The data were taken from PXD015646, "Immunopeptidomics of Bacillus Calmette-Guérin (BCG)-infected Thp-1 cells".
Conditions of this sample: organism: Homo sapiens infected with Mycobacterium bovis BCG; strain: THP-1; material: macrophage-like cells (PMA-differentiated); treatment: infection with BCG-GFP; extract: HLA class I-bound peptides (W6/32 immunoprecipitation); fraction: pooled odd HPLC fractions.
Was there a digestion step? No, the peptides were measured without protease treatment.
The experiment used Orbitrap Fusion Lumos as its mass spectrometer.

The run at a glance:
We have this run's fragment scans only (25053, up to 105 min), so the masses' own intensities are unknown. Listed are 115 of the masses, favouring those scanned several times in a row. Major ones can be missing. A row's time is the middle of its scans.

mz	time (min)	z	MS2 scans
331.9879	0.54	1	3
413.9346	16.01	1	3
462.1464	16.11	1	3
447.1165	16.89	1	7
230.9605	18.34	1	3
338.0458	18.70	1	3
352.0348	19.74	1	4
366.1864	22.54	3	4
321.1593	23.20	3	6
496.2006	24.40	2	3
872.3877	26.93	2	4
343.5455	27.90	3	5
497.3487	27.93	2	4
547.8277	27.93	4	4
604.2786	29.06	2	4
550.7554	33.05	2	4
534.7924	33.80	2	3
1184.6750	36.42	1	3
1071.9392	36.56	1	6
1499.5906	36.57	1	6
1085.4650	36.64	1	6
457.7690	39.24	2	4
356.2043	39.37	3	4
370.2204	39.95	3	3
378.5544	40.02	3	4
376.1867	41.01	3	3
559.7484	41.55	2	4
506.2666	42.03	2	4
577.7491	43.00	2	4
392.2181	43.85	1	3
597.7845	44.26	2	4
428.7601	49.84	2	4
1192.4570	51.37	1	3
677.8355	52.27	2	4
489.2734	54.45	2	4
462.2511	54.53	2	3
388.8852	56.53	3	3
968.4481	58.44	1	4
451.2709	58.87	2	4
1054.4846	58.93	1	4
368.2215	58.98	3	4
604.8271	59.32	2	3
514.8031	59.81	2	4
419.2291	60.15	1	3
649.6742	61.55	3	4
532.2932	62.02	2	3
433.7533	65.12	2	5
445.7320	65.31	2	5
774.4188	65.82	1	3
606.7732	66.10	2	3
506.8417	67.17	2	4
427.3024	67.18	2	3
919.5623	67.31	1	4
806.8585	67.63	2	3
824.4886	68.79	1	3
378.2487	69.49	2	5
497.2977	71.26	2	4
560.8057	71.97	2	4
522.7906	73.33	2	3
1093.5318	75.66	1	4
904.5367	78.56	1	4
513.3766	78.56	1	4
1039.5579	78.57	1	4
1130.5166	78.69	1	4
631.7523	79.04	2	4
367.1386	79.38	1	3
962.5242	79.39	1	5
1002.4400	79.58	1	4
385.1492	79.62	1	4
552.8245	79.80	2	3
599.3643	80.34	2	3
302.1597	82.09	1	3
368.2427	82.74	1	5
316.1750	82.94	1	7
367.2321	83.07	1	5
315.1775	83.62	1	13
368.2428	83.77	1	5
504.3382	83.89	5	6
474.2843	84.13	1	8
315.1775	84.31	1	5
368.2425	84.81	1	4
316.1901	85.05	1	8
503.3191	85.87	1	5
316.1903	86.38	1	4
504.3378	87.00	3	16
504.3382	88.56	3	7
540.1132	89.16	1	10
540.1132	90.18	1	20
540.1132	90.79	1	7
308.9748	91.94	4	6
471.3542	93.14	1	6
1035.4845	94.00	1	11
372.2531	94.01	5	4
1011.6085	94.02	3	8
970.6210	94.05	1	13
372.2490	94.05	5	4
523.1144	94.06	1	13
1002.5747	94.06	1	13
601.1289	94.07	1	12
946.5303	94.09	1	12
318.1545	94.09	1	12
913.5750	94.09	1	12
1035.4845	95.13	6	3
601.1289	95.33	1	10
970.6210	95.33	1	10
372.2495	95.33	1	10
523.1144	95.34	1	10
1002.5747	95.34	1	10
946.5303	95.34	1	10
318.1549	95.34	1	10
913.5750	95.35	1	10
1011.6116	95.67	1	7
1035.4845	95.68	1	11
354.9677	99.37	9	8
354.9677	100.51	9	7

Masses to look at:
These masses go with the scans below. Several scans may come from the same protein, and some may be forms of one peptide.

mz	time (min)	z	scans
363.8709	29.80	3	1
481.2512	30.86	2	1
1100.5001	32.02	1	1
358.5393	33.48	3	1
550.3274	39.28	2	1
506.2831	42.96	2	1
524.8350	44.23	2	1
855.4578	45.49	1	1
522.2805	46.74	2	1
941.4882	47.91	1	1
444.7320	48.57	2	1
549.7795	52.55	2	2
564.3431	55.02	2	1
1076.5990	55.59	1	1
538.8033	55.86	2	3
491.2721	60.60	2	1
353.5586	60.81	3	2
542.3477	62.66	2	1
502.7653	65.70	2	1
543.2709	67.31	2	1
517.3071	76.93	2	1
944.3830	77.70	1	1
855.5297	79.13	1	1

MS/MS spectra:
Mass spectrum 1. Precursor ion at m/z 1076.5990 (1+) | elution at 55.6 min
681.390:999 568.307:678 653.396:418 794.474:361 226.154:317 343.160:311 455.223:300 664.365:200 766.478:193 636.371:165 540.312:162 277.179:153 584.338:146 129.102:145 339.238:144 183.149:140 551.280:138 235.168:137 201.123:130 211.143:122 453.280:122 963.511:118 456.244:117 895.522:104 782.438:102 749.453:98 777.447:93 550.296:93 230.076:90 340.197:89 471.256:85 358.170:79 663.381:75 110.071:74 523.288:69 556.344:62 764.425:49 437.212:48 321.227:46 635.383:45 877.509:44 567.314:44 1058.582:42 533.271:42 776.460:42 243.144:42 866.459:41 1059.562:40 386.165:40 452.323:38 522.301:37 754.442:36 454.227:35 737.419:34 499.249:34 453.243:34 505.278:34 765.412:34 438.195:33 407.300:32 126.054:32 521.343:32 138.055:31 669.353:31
Proposed peptides: {"LPKNDLITY": "99%"}
Source protein: E3 ubiquitin-protein ligase HECTD1 (HECTD1, Q9ULT8, Homo sapiens)
Peak identities:
| m/z | ion |
|---|---|
| 183.149 | a2 |
| 211.143 | b2 |
| 226.154 | internal PK |
| 230.076 | internal ND |
| 243.144 | internal KN |
| 339.238 | b3 |
| 340.197 | internal PKN |
| 343.160 | internal NDL |
| 358.170 | internal KND |
| 453.280 | b4 |
| 455.223 | internal PKND |
| 456.244 | internal NDLI |
| 471.256 | internal KNDL |
| 540.312 | a5 |
| 550.296 | b5-H2O |
| 551.280 | b5-NH3 |
| 568.307 | b5 |
| 653.396 | a6 |
| 663.381 | b6-H2O |
| 664.365 | b6-NH3 |
| 681.390 | b6 |
| 766.478 | a7 |
| 776.460 | b7-H2O |
| 777.447 | b7-NH3 |
| 794.474 | b7 |
| 866.459 | y7 |
| 877.509 | b8-H2O |
| 895.522 | b8 |
| 963.511 | y8 |
| 1058.582 | precursor-H2O |
| 1059.562 | precursor-NH3 |

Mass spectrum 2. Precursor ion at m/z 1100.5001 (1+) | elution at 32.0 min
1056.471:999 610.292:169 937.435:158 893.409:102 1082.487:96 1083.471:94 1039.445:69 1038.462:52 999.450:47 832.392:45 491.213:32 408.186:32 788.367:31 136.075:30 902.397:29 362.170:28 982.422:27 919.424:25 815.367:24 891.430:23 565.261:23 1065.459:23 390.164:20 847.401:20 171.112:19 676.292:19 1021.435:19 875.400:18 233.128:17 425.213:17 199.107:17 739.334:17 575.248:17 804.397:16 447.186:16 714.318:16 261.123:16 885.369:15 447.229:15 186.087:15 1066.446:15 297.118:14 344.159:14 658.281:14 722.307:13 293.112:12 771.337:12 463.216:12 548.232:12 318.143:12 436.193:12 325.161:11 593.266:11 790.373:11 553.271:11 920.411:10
Proposed peptides: {"TPYEGQRSY": "99%"}
Source protein: Regulator of nonsense transcripts 1 (UPF1, Q92900, Homo sapiens)
Peak identities:
| m/z | ion |
|---|---|
| 136.075 | immonium Y |
| 171.112 | a2 |
| 199.107 | b2 |
| 362.170 | b3 |
| 390.164 | internal PYE |
| 425.213 | y3 |
| 447.186 | internal PYEG |
| 463.216 | a4 |
| 491.213 | b4 |
| 548.232 | b5 |
| 553.271 | y4 |
| 575.248 | internal PYEGQ |
| 593.266 | y5-NH3 |
| 610.292 | y5 |
| 658.281 | b6-H2O |
| 676.292 | b6 |
| 722.307 | y6-NH3 |
| 739.334 | y6 |
| 804.397 | a7 |
| 815.367 | b7-NH3 |
| 832.392 | b7 |
| 885.369 | y7-NH3 |
| 891.430 | a8 |
| 902.397 | y7 |
| 919.424 | b8 |
| 982.422 | y8-NH3 |
| 999.450 | y8 |
| 1082.487 | precursor-H2O |
| 1083.471 | precursor-NH3 |

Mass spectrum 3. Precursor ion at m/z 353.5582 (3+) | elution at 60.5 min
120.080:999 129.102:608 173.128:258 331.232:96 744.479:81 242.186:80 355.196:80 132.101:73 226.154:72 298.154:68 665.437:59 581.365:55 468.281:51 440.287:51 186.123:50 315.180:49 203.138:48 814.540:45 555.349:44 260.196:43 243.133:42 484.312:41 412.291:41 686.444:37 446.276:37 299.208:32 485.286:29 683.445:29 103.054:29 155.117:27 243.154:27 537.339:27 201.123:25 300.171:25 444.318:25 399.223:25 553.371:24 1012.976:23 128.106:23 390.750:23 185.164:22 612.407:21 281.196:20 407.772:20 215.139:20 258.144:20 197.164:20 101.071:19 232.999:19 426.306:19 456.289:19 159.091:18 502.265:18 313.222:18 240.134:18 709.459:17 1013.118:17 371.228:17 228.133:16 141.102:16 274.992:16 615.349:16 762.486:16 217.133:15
Proposed peptides: {"FPKELLKAL": "99%"}
Source protein: PH and SEC7 domain-containing protein 4 (PSD4, Q8NDX1, Homo sapiens)
Peak identities:
| m/z | ion |
|---|---|
| 120.080 | immonium F |
| 132.101 | y1 |
| 203.138 | y2 |
| 217.133 | a2 |
| 313.222 | y3-H2O |
| 331.232 | y3 |
| 355.196 | internal PKE |
| 371.228 | internal KEL |
| 407.772 | y7++ |
| 426.306 | y4-H2O |
| 444.318 | y4 |
| 468.281 | internal PKEL |
| 484.312 | internal KELL |
| 502.265 | b4 |
| 581.365 | internal PKELL |
| 615.349 | b5 |
| 686.444 | y6 |
| 709.459 | internal PKELLK |
| 814.540 | y7 |

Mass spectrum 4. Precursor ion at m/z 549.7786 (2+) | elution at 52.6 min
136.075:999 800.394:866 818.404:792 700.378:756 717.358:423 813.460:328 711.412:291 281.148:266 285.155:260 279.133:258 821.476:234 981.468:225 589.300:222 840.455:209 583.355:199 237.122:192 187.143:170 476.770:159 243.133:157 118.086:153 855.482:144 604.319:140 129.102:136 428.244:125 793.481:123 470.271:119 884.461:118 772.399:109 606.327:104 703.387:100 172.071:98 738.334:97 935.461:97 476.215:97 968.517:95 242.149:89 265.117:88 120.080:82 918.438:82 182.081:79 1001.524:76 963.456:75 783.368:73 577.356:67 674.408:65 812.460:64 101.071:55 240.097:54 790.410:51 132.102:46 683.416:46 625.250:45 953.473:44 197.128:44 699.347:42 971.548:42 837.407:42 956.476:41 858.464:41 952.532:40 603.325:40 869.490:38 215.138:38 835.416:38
Proposed peptides: {"KMSELQTYV": "99%"}
Source protein: Centromere protein F (CENPF, P49454, Homo sapiens)
Peak identities:
| m/z | ion |
|---|---|
| 101.071 | immonium Q |
| 118.086 | y1 |
| 136.075 | immonium Y |
| 281.148 | y2 |
| 476.215 | b4 |
| 589.300 | b5 |
| 699.347 | b6-H2O |
| 717.358 | b6 |
| 790.410 | a7 |
| 800.394 | b7-H2O |
| 818.404 | b7 |
| 953.473 | a8 |
| 963.456 | b8-H2O |
| 981.468 | b8 |

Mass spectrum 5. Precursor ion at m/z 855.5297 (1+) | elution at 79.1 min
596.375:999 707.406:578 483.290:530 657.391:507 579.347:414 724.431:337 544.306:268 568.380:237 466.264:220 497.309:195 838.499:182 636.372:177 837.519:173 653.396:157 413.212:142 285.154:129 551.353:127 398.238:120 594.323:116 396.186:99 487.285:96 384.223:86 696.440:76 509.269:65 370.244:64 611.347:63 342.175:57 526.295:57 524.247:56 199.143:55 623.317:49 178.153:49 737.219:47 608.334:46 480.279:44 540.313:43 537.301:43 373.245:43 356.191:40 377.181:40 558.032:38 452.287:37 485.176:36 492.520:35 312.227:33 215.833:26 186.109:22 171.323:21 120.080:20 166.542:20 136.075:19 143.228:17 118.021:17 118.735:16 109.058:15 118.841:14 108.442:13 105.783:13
Proposed peptides: {"VVIGNIGAL": "99%"}
Source protein: Interferon alpha-inducible protein 6 (IFI6, P09912, Homo sapiens)
Peak identities:
| m/z | ion |
|---|---|
| 199.143 | b2 |
| 285.154 | internal IGN |
| 312.227 | b3 |
| 342.175 | internal GNIG |
| 356.191 | internal NIGA |
| 373.245 | y4 |
| 384.223 | internal VIGN |
| 398.238 | internal IGNI |
| 466.264 | b5-NH3 |
| 483.290 | b5 |
| 487.285 | y5 |
| 544.306 | y6 |
| 568.380 | a6 |
| 579.347 | b6-NH3 |
| 596.375 | b6 |
| 636.372 | b7-NH3 |
| 653.396 | b7 |
| 657.391 | y7 |
| 696.440 | a8 |
| 707.406 | b8-NH3 |
| 724.431 | b8 |
| 837.519 | precursor-H2O |
| 838.499 | precursor-NH3 |

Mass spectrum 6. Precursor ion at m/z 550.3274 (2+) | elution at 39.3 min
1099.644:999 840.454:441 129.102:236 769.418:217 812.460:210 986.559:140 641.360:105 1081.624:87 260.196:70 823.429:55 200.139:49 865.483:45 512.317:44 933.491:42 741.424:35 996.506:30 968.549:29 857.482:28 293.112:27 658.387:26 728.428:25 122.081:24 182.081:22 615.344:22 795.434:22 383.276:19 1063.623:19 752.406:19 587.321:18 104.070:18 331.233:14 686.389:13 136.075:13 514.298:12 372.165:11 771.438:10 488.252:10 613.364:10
Proposed peptides: {"RLLEEQAKL": "99%"}
Source protein: Citron Rho-interacting kinase (CIT, O14578, Homo sapiens)
Peak identities:
| m/z | ion |
|---|---|
| 260.196 | y2 |
| 331.233 | y3 |
| 383.276 | b3 |
| 512.317 | b4 |
| 613.364 | a5 |
| 641.360 | b5 |
| 741.424 | a6 |
| 769.418 | b6 |
| 812.460 | a7 |
| 823.429 | b7-NH3 |
| 840.454 | b7 |
| 968.549 | b8 |
| 1099.644 | precursor |
Likely interfering peptide: YAHLTPREL, charge 2, m/z 550.30; its peaks: b3 372.165, y4 514.298, y5 615.344, y6 728.428, y7 865.483

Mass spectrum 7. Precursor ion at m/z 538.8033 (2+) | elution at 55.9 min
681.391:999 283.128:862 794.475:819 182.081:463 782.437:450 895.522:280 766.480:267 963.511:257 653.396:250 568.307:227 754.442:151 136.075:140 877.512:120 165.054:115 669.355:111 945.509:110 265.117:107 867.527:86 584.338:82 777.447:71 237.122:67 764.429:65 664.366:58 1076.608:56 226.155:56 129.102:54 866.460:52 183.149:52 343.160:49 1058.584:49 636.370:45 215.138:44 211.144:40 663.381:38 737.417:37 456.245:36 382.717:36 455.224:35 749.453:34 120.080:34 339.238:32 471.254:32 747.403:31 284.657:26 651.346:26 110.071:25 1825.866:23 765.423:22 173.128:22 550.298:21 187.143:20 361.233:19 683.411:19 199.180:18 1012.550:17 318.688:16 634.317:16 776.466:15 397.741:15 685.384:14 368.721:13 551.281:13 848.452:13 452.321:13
The same neutral mass as scan 1, in a different charge state and at about the same time. The peaks in common include scan 1's b2, b3, b5, b6, b7, b8, y7 and y8.
Proposed peptides: {"LPKNDLITY": "99%"}
Source protein: E3 ubiquitin-protein ligase HECTD1 (HECTD1, Q9ULT8, Homo sapiens)
Peak identities:
| m/z | ion |
|---|---|
| 136.075 | immonium Y |
| 182.081 | y1 |
| 183.149 | a2 |
| 187.143 | internal IT-CO |
| 211.144 | b2 |
| 215.138 | internal IT |
| 226.155 | internal PK |
| 265.117 | y2-H2O |
| 283.128 | y2 |
| 284.657 | b5++ |
| 339.238 | b3 |
| 343.160 | internal NDL |
| 397.741 | b7++ |
| 455.224 | internal PKND |
| 456.245 | internal NDLI |
| 471.254 | internal KNDL |
| 550.298 | b5-H2O |
| 551.281 | b5-NH3 |
| 568.307 | b5 |
| 653.396 | a6 |
| 663.381 | b6-H2O |
| 664.366 | b6-NH3 |
| 681.391 | b6 |
| 766.480 | a7 |
| 776.466 | b7-H2O |
| 777.447 | b7-NH3 |
| 794.475 | b7 |
| 848.452 | y7-H2O |
| 866.460 | y7 |
| 867.527 | a8 |
| 877.512 | b8-H2O |
| 895.522 | b8 |
| 945.509 | y8-H2O |
| 963.511 | y8 |

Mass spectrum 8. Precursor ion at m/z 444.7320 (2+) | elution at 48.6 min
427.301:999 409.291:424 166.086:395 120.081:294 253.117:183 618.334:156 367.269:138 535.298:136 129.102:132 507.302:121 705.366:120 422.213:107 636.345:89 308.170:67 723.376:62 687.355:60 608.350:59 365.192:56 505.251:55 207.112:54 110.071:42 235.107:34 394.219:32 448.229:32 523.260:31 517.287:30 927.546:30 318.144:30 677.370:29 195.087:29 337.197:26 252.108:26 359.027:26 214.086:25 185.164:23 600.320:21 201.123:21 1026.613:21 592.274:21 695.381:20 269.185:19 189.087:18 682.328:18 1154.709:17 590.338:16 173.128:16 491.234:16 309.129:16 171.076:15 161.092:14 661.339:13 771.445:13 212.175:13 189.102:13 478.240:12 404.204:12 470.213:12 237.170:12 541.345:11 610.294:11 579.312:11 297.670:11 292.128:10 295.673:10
Proposed peptides: {"LGHGGLTSF": "99%"}
Source protein: DnaJ homolog subfamily B member 6 (DNAJB6, O75190, Homo sapiens)
Peak identities:
| m/z | ion |
|---|---|
| 110.071 | immonium H |
| 120.081 | immonium F |
| 166.086 | y1 |
| 235.107 | y2-H2O |
| 252.108 | internal GHG |
| 253.117 | y2 |
| 308.170 | b3 |
| 309.129 | internal GHGG |
| 337.197 | a4 |
| 365.192 | b4 |
| 394.219 | a5 |
| 404.204 | b5-H2O |
| 422.213 | b5 |
| 507.302 | a6 |
| 517.287 | b6-H2O |
| 535.298 | b6 |
| 608.350 | a7 |
| 618.334 | b7-H2O |
| 636.345 | b7 |
| 695.381 | a8 |
| 705.366 | b8-H2O |
| 723.376 | b8 |

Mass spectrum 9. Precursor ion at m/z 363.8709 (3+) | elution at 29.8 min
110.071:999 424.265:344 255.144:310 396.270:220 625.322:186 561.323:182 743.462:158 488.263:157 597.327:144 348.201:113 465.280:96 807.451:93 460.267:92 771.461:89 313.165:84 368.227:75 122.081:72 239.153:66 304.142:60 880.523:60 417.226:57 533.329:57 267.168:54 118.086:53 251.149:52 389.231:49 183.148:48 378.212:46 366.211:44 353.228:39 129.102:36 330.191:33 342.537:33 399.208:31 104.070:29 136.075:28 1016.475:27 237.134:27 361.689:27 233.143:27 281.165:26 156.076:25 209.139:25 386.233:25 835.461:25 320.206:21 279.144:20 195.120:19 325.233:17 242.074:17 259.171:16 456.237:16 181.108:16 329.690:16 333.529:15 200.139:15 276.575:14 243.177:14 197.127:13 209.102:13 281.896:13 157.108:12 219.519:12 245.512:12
Proposed peptides: {"RM[Oxidation]LAHPLHV": "99%"}
Source protein: Mitochondrial carrier homolog 1 (MTCH1, Q9NZJ7, Homo sapiens)
Peak identities:
| m/z | ion |
|---|---|
| 110.071 | immonium H |
| 118.086 | y1 |
| 181.108 | internal AH-CO |
| 209.102 | internal AH |
| 233.143 | y4++ |
| 237.134 | y2-H2O |
| 251.149 | internal LH |
| 255.144 | y2 |
| 304.142 | b2 |
| 313.165 | b5++ |
| 342.537 | precursor-CH4SO+++ |
| 348.201 | internal HPL |
| 353.228 | b3-CH4SO |
| 361.689 | b6++ |
| 368.227 | y3 |
| 389.231 | a3 |
| 417.226 | b3 |
| 424.265 | b4-CH4SO |
| 460.267 | a4 |
| 465.280 | y4 |
| 488.263 | b4 |
| 561.323 | b5-CH4SO |
| 597.327 | a5 |
| 625.322 | b5 |
| 771.461 | b7-CH4SO |
| 835.461 | b7 |

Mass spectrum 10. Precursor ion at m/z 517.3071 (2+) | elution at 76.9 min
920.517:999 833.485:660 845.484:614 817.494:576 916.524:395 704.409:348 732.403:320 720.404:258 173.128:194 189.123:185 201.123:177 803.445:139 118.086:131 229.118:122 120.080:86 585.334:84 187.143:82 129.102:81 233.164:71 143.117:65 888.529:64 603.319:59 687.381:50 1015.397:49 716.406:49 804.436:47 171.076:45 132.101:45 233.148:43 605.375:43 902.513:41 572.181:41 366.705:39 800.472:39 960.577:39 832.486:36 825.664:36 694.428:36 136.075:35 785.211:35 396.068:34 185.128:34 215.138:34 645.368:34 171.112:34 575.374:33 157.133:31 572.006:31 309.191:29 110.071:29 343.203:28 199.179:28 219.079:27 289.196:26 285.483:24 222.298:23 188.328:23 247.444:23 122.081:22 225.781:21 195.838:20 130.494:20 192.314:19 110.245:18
Proposed peptides: {"LSIDRFIAV": "50%", "ISIDRFLAV": "50%"}
Source protein: G-protein coupled receptor 183 (GPR183, P32249, Homo sapiens) (or a close relative)
Peak identities (top candidate):
| m/z | ion |
|---|---|
| 118.086 | y1 |
| 120.080 | immonium F |
| 157.133 | internal IA-CO |
| 171.112 | y2-H2O |
| 173.128 | a2 |
| 185.128 | internal IA |
| 189.123 | y2 |
| 201.123 | b2 |
| 229.118 | internal ID |
| 366.705 | b6++ |
| 585.334 | b5 |
| 605.375 | y5 |
| 704.409 | a6 |
| 720.404 | y6 |
| 732.403 | b6 |
| 817.494 | a7 |
| 833.485 | y7 |
| 845.484 | b7 |
| 888.529 | a8 |
| 902.513 | y8-H2O |
| 916.524 | b8 |
| 920.517 | y8 |

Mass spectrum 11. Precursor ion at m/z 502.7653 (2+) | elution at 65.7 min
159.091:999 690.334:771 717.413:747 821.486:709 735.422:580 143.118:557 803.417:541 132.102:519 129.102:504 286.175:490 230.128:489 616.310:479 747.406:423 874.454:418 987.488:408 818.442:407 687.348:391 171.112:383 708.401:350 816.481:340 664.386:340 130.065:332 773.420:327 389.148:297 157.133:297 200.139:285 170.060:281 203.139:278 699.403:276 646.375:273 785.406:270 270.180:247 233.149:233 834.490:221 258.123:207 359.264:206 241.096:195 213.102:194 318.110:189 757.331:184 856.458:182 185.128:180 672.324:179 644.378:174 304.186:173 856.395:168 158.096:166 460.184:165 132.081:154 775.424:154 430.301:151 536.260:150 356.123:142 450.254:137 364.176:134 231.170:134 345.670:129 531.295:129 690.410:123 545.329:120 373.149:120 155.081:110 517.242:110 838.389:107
Proposed peptides: {"WADAMAKVL": "99%"}
Source protein: RRP15-like protein (RRP15, Q9Y3B9, Homo sapiens)
Peak identities:
| m/z | ion |
|---|---|
| 132.102 | y1 |
| 159.091 | immonium W |
| 230.128 | a2 |
| 231.170 | y2 |
| 258.123 | b2 |
| 318.110 | internal DAM |
| 359.264 | y3 |
| 373.149 | b3 |
| 389.148 | internal ADAM |
| 430.301 | y4 |
| 747.406 | y7 |
| 757.331 | b7-NH3 |
| 818.442 | y8 |
| 856.395 | b8-NH3 |
Likely interfering peptide: HPFPGPGLAI, charge 2, m/z 503.28; its peaks: y2 203.139, b5 536.260, b7 690.334, b8 803.417, b9 874.454

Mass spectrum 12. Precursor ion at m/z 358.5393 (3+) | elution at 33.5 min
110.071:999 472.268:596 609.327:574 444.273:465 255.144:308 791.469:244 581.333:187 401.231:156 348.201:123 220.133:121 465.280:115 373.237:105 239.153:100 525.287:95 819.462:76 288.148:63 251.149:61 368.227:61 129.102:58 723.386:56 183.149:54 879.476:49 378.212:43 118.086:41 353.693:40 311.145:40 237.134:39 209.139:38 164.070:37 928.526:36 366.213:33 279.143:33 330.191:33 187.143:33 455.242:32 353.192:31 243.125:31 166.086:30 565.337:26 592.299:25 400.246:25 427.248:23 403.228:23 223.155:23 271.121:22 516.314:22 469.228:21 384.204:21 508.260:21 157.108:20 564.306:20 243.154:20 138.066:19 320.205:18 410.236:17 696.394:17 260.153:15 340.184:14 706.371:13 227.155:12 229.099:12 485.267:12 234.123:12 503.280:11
Compared with scan 9, the neutral mass is about 15.99 Da lighter. Shared peaks include scan 9's y1, y2, y3 and y4. Shifted by that mass, divided by the ion's charge: that scan's b2 to 288.148, b3 to 401.231, b4 to 472.268, b5 to 609.327, b6++ to 353.693.
Proposed peptides: {"RMLAHPLHV": "99%"}
Source protein: Mitochondrial carrier homolog 1 (MTCH1, Q9NZJ7, Homo sapiens)
Peak identities:
| m/z | ion |
|---|---|
| 110.071 | immonium H |
| 118.086 | y1 |
| 223.155 | internal LH-CO |
| 237.134 | y2-H2O |
| 251.149 | internal LH |
| 255.144 | y2 |
| 260.153 | a2 |
| 271.121 | b2-NH3 |
| 288.148 | b2 |
| 348.201 | internal HPL |
| 353.693 | b6++ |
| 368.227 | y3 |
| 373.237 | a3 |
| 384.204 | b3-NH3 |
| 401.231 | b3 |
| 410.236 | b7++ |
| 444.273 | a4 |
| 455.242 | b4-NH3 |
| 465.280 | y4 |
| 472.268 | b4 |
| 581.333 | a5 |
| 592.299 | b5-NH3 |
| 609.327 | b5 |
| 791.469 | a7 |
| 819.462 | b7 |

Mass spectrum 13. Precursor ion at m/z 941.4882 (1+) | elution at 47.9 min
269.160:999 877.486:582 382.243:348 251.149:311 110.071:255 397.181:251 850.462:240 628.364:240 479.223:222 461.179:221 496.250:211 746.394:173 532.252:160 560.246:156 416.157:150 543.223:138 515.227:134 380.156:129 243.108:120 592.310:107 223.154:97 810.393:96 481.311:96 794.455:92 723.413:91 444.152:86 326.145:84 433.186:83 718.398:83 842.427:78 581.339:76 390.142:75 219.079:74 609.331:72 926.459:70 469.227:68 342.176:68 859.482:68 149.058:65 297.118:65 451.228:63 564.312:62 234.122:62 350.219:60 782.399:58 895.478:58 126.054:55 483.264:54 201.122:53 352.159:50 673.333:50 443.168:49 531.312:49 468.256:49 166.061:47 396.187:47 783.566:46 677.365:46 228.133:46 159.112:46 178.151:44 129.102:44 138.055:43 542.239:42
Proposed peptides: {"M[Oxidation]ANGAVIHL": "99%"}
Source protein: Splicing factor 3A subunit 1 (SF3A1, Q15459, Homo sapiens)
Peak identities:
| m/z | ion |
|---|---|
| 110.071 | immonium H |
| 219.079 | b2 |
| 228.133 | internal GAV |
| 243.108 | internal ANG |
| 251.149 | y2-H2O |
| 269.160 | y2 |
| 326.145 | b4-CH4SO |
| 342.176 | internal NGAV |
| 350.219 | internal VIH |
| 382.243 | y3 |
| 390.142 | b4 |
| 397.181 | b5-CH4SO |
| 433.186 | a5 |
| 443.168 | b5-H2O |
| 444.152 | b5-NH3 |
| 461.179 | b5 |
| 481.311 | y4 |
| 496.250 | b6-CH4SO |
| 532.252 | a6 |
| 542.239 | b6-H2O |
| 543.223 | b6-NH3 |
| 560.246 | b6 |
| 609.331 | b7-CH4SO |
| 673.333 | b7 |
| 723.413 | y7 |
| 746.394 | b8-CH4SO |
| 782.399 | a8 |
| 794.455 | y8 |
| 810.393 | b8 |
| 877.486 | precursor-CH4SO |

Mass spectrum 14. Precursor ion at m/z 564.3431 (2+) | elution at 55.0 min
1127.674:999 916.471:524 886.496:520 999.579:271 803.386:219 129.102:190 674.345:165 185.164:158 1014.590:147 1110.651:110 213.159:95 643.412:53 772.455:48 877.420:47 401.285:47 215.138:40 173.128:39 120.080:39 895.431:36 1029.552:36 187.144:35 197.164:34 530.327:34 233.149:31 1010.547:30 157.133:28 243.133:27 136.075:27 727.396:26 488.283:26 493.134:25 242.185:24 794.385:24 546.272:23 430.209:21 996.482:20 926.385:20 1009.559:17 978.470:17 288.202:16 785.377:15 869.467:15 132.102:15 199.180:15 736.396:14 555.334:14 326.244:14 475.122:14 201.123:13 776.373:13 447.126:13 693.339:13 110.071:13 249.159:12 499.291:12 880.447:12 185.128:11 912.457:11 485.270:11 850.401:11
Proposed peptides: {"KINELELRL": "99%"}
Source protein: Centromere protein F (CENPF, P49454, Homo sapiens)
Peak identities:
| m/z | ion |
|---|---|
| 132.102 | y1 |
| 242.185 | b2 |
| 288.202 | y2 |
| 401.285 | y3 |
| 485.270 | b4 |
| 530.327 | y4 |
| 555.334 | precursor-H2O++ |
| 643.412 | y5 |
| 727.396 | b6 |
| 772.455 | y6 |
| 869.467 | y7-NH3 |
| 886.496 | y7 |
| 999.579 | y8 |
| 1127.674 | precursor |
Likely interfering peptide: VILEGELERA, charge 2, m/z 564.82; its peaks: b2 213.159, b3 326.244, y4 488.283, y6 674.345, y7 803.386, y8 916.471, y9 1029.552

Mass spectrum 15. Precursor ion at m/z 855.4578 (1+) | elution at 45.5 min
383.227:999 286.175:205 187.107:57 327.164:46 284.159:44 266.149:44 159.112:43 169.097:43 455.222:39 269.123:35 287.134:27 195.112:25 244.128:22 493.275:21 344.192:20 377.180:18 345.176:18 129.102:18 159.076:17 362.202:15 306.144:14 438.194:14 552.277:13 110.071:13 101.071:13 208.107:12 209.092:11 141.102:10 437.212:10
Proposed peptides: {"SVGTQPPAV": "99%"}
Source protein: Mastermind-like protein 1 (MAML1, Q92585, Homo sapiens)
Peak identities:
| m/z | ion |
|---|---|
| 101.071 | immonium Q |
| 141.102 | internal PA-CO |
| 159.076 | internal GT |
| 159.112 | a2 |
| 169.097 | internal PA |
| 187.107 | b2 |
| 195.112 | internal PP |
| 244.128 | b3 |
| 266.149 | internal PPA |
| 269.123 | internal GTQ-H2O |
| 286.175 | y3 |
| 287.134 | internal GTQ |
| 327.164 | b4-H2O |
| 345.176 | b4 |
| 383.227 | y4 |
| 455.222 | b5-H2O |
| 552.277 | b6-H2O |

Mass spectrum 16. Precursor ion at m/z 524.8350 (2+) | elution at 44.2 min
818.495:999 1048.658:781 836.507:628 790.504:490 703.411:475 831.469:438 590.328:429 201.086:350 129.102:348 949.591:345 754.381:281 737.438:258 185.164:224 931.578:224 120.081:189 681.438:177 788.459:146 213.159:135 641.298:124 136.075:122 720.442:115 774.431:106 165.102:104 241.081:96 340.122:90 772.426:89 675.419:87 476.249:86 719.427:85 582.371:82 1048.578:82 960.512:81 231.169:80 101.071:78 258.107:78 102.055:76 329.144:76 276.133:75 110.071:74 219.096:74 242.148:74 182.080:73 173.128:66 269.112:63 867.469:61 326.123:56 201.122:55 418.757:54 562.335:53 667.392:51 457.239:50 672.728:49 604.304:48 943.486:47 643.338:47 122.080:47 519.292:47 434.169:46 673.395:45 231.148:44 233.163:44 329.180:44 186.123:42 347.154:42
Proposed peptides: {"VLVNRVHLV": "99%"}
Source protein: ATP-dependent RNA helicase DHX58 (DHX58, Q96C10, Homo sapiens)
Peak identities:
| m/z | ion |
|---|---|
| 110.071 | immonium H |
| 185.164 | a2 |
| 213.159 | b2 |
| 231.169 | y2 |
| 418.757 | y7++ |
| 582.371 | b5 |
| 681.438 | b6 |
| 737.438 | y6 |
| 790.504 | a7 |
| 818.495 | b7 |
| 836.507 | y7 |
| 931.578 | b8 |
| 949.591 | y8 |
| 1048.658 | precursor |

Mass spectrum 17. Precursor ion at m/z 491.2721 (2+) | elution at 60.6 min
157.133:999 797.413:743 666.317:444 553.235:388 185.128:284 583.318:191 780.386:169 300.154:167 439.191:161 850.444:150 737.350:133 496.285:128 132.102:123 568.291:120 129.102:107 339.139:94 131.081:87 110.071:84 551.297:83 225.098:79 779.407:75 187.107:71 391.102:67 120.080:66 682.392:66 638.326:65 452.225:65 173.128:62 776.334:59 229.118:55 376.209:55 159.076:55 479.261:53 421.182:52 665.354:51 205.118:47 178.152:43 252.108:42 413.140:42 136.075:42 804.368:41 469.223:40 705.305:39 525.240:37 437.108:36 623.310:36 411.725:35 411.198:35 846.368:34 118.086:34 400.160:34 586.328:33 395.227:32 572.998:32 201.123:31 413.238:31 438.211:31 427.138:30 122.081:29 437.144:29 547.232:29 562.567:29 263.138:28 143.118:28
Proposed peptides: {"ALDVSHNLL": "99%"}
Source protein: Polycystin-1 (PKD1, P98161, Homo sapiens)
Peak identities:
| m/z | ion |
|---|---|
| 110.071 | immonium H |
| 132.102 | y1 |
| 157.133 | a2 |
| 185.128 | b2 |
| 187.107 | internal VS |
| 201.123 | internal LD-CO |
| 225.098 | internal SH |
| 229.118 | internal LD |
| 252.108 | internal HN |
| 300.154 | b3 |
| 339.139 | internal SHN |
| 438.211 | internal VSHN |
| 439.191 | internal DVSH |
| 452.225 | internal SHNL |
| 479.261 | y4-NH3 |
| 496.285 | y4 |
| 583.318 | y5 |
| 623.310 | b6 |
| 665.354 | y6-NH3 |
| 682.392 | y6 |
| 737.350 | b7 |
| 779.407 | y7-H2O |
| 780.386 | y7-NH3 |
| 797.413 | y7 |
| 850.444 | b8 |

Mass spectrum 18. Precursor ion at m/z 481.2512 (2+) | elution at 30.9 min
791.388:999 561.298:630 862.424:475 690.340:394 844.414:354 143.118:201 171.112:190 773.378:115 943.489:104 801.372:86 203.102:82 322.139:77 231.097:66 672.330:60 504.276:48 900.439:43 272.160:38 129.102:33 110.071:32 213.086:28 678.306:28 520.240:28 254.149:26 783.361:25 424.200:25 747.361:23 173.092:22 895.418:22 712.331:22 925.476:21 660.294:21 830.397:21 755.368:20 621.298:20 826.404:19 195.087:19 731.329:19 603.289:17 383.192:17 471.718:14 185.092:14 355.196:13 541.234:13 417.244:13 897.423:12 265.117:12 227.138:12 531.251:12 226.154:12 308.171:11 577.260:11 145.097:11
Proposed peptides: {"VATEGSREL": "99%"}
Source protein: ATP-dependent RNA helicase DHX58 (DHX58, Q96C10, Homo sapiens)
Peak identities:
| m/z | ion |
|---|---|
| 143.118 | a2 |
| 145.097 | internal AT-CO |
| 171.112 | b2 |
| 173.092 | internal AT |
| 203.102 | internal TE-CO |
| 213.086 | internal TE-H2O |
| 231.097 | internal TE |
| 254.149 | b3-H2O |
| 272.160 | b3 |
| 383.192 | b4-H2O |
| 417.244 | y3 |
| 504.276 | y4 |
| 561.298 | y5 |
| 672.330 | y6-H2O |
| 690.340 | y6 |
| 773.378 | y7-H2O |
| 791.388 | y7 |
| 830.397 | b8 |
| 844.414 | y8-H2O |
| 862.424 | y8 |

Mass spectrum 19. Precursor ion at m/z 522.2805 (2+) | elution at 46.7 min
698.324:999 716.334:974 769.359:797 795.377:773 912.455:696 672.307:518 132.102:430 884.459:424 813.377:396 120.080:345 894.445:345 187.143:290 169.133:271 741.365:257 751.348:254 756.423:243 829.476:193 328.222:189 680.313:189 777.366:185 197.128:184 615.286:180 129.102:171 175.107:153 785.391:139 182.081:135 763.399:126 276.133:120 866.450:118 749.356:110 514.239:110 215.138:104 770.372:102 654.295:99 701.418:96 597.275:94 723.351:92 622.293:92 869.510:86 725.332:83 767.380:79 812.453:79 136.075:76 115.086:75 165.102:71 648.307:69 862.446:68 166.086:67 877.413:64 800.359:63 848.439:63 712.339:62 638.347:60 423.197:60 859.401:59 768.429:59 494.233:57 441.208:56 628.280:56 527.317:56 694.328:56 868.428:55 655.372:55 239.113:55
Proposed peptides: {"FQTHTTPVL": "99%"}
Source protein: 26S proteasome non-ATPase regulatory subunit 2 (PSMD2, Q13200, Homo sapiens)
Peak identities:
| m/z | ion |
|---|---|
| 120.080 | immonium F |
| 132.102 | y1 |
| 169.133 | internal PV-CO |
| 197.128 | internal PV |
| 239.113 | internal TH |
| 276.133 | b2 |
| 328.222 | y3 |
| 441.208 | internal THTT |
| 514.239 | b4 |
| 597.275 | b5-H2O |
| 615.286 | b5 |
| 698.324 | b6-H2O |
| 716.334 | b6 |
| 768.429 | y7 |
| 795.377 | b7-H2O |
| 884.459 | a8 |
| 894.445 | b8-H2O |
| 912.455 | b8 |

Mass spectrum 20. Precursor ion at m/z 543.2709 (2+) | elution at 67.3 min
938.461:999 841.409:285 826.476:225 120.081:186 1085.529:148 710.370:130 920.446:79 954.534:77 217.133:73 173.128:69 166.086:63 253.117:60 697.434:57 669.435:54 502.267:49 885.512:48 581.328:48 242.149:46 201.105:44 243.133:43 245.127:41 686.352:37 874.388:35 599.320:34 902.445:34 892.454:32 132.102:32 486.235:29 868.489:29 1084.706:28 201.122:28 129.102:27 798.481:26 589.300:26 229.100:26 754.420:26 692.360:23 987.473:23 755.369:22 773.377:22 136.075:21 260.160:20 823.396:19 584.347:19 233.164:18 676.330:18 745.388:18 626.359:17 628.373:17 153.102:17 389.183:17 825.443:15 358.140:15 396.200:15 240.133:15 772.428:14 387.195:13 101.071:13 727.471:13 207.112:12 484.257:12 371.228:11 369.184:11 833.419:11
Proposed peptides: {"FPMEKLSSF": "99%"}
Source protein: E3 ubiquitin-protein ligase HECTD1 (HECTD1, Q9ULT8, Homo sapiens)
Peak identities:
| m/z | ion |
|---|---|
| 120.081 | immonium F |
| 166.086 | y1 |
| 201.105 | internal PM-CO |
| 217.133 | a2 |
| 229.100 | internal PM |
| 245.127 | b2 |
| 253.117 | y2 |
| 358.140 | internal PME |
| 371.228 | internal EKL |
| 389.183 | internal MEK |
| 486.235 | internal PMEK |
| 502.267 | internal MEKL |
| 581.328 | y5 |
| 599.320 | internal PMEKL |
| 686.352 | internal PMEKLS |
| 692.360 | y6-H2O |
| 710.370 | y6 |
| 823.396 | y7-H2O |
| 833.419 | b7 |
| 841.409 | y7 |
| 892.454 | a8 |
| 902.445 | b8-H2O |
| 920.446 | b8 |
| 938.461 | y8 |
| 1085.529 | precursor |
Likely interfering peptide: SLIRNLEQL, charge 2, m/z 543.32; its peaks: y1 132.102, b2 201.122, y2 260.160, b5 584.347, b6 697.434, y6 772.428, b7 826.476, y7 885.512, b8 954.534

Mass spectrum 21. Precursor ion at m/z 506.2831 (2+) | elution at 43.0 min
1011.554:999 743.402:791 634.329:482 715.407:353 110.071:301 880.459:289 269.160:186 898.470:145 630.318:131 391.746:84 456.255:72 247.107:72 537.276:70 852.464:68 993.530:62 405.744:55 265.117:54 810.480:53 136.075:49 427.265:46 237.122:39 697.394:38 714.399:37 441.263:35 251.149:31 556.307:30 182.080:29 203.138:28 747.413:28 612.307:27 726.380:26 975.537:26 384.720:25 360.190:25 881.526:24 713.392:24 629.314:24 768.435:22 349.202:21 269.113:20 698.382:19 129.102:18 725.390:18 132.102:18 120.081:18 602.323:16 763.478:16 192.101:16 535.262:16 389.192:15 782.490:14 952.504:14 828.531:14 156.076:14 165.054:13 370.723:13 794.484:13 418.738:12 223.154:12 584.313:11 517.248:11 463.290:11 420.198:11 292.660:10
Proposed peptides: {"RLADSSLHL": "99%"}
Source protein: Mastermind-like protein 1 (MAML1, Q92585, Homo sapiens)
Peak identities:
| m/z | ion |
|---|---|
| 110.071 | immonium H |
| 132.102 | y1 |
| 251.149 | y2-H2O |
| 269.160 | y2 |
| 456.255 | b4 |
| 556.307 | y5 |
| 602.323 | a6 |
| 612.307 | b6-H2O |
| 630.318 | b6 |
| 715.407 | a7 |
| 725.390 | b7-H2O |
| 726.380 | b7-NH3 |
| 743.402 | b7 |
| 852.464 | a8 |
| 880.459 | b8 |
| 1011.554 | precursor |

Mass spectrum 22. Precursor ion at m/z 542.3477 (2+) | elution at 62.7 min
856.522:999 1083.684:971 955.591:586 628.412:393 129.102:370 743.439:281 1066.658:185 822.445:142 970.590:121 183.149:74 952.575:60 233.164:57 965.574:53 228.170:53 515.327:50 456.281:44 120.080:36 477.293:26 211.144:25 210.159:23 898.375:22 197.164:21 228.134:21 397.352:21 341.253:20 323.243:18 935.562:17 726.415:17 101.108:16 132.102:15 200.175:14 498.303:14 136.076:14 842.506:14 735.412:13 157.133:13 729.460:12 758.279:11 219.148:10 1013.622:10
Proposed peptides: {"KVLDLRINL": "99%"}
Source protein: Intermembrane lipid transfer protein VPS13C (VPS13C, Q709C8, Homo sapiens)
Peak identities:
| m/z | ion |
|---|---|
| 101.108 | a1 |
| 132.102 | y1 |
| 200.175 | a2 |
| 210.159 | b2-H2O |
| 211.144 | b2-NH3 |
| 228.134 | y2-H2O |
| 228.170 | b2 |
| 323.243 | b3-H2O |
| 341.253 | b3 |
| 456.281 | b4 |
| 498.303 | y4-NH3 |
| 515.327 | y4 |
| 628.412 | y5 |
| 726.415 | y6-NH3 |
| 743.439 | y6 |
| 856.522 | y7 |
| 935.562 | b8-NH3 |
| 955.591 | y8 |
| 1083.684 | precursor |

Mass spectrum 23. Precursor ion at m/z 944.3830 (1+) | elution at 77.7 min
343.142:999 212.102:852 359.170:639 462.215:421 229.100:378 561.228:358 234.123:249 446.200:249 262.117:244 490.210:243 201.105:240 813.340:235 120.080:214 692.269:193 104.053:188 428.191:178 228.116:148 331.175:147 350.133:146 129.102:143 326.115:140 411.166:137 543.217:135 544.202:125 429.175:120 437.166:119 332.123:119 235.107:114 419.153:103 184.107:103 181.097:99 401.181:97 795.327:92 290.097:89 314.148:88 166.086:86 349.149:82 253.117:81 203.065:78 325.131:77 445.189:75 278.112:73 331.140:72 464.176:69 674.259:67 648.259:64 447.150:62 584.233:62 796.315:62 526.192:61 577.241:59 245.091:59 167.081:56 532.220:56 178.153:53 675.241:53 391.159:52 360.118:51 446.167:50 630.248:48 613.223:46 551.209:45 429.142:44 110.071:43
Proposed peptides: {"MPNFSDSF": "99%"}
Source protein: Nuclear factor NF-kappa-B p105 subunit (NFKB1, P19838, Homo sapiens)
Peak identities:
| m/z | ion |
|---|---|
| 104.053 | immonium M |
| 120.080 | immonium F |
| 166.086 | y1 |
| 201.105 | a2 |
| 229.100 | b2 |
| 235.107 | y2-H2O |
| 253.117 | y2 |
| 290.097 | internal SDS |
| 331.140 | internal NFS-H2O |
| 343.142 | b3 |
| 349.149 | internal NFS |
| 350.133 | y3-H2O |
| 359.170 | internal PNF |
| 437.166 | y4-H2O |
| 446.200 | internal PNFS |
| 462.215 | a4 |
| 464.176 | internal NFSD |
| 490.210 | b4 |
| 561.228 | internal PNFSD |
| 577.241 | b5 |
| 584.233 | y5-H2O |
| 648.259 | internal PNFSDS |
| 674.259 | b6-H2O |
| 675.241 | b6-NH3 |
| 692.269 | b6 |
| 795.327 | y7-H2O |
| 796.315 | y7-NH3 |
| 813.340 | y7 |

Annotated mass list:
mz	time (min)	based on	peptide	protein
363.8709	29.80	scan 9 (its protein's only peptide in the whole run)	RM[Oxidation]LAHPLHV	MTCH1 (rests on one peptide)
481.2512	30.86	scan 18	VATEGSREL	DHX58
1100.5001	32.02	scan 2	TPYEGQRSY	UPF1
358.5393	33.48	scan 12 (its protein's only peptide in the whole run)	RMLAHPLHV	MTCH1 (rests on one peptide)
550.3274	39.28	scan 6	RLLEEQAKL	CIT
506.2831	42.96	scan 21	RLADSSLHL	MAML1
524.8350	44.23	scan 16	VLVNRVHLV	DHX58
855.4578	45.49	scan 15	SVGTQPPAV	MAML1
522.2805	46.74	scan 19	FQTHTTPVL	PSMD2
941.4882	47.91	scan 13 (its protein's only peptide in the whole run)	M[Oxidation]ANGAVIHL	SF3A1 (rests on one peptide)
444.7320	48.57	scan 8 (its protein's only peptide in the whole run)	LGHGGLTSF	DNAJB6 (rests on one peptide)
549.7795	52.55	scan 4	KMSELQTYV	CENPF
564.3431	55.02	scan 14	KINELELRL	CENPF
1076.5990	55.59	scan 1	LPKNDLITY	HECTD1
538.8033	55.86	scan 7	LPKNDLITY	HECTD1
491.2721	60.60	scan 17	ALDVSHNLL	PKD1
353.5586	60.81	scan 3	FPKELLKAL	PSD4
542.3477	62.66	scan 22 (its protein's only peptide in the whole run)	KVLDLRINL	VPS13C (rests on one peptide)
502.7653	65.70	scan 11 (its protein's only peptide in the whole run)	WADAMAKVL	RRP15 (rests on one peptide)
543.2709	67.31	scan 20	FPMEKLSSF	HECTD1
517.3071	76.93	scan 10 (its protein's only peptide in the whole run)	LSIDRFIAV (I or L uncertain)	GPR183 (or a close relative) (rests on one peptide)
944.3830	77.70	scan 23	MPNFSDSF	NFKB1
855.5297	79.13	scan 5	VVIGNIGAL	IFI6

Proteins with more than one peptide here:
- Scans 1, 7 and 20: 2 peptides of E3 ubiquitin-protein ligase HECTD1 (HECTD1, Q9ULT8, Homo sapiens). These scans cover residues 1908-1916 and 2473-2481 of its 2610 residues.
- Scans 4 and 14: 2 peptides of Centromere protein F (CENPF, P49454, Homo sapiens). These scans cover residues 293-301 and 1431-1439 of its 3114 residues.
- Scans 15 and 21: 2 peptides of Mastermind-like protein 1 (MAML1, Q92585, Homo sapiens). These scans cover residues 190-198 and 592-600 of its 1016 residues.
- Scans 16 and 18: 2 peptides of ATP-dependent RNA helicase DHX58 (DHX58, Q96C10, Homo sapiens). These scans cover residues 52-60 and 482-490 of its 678 residues.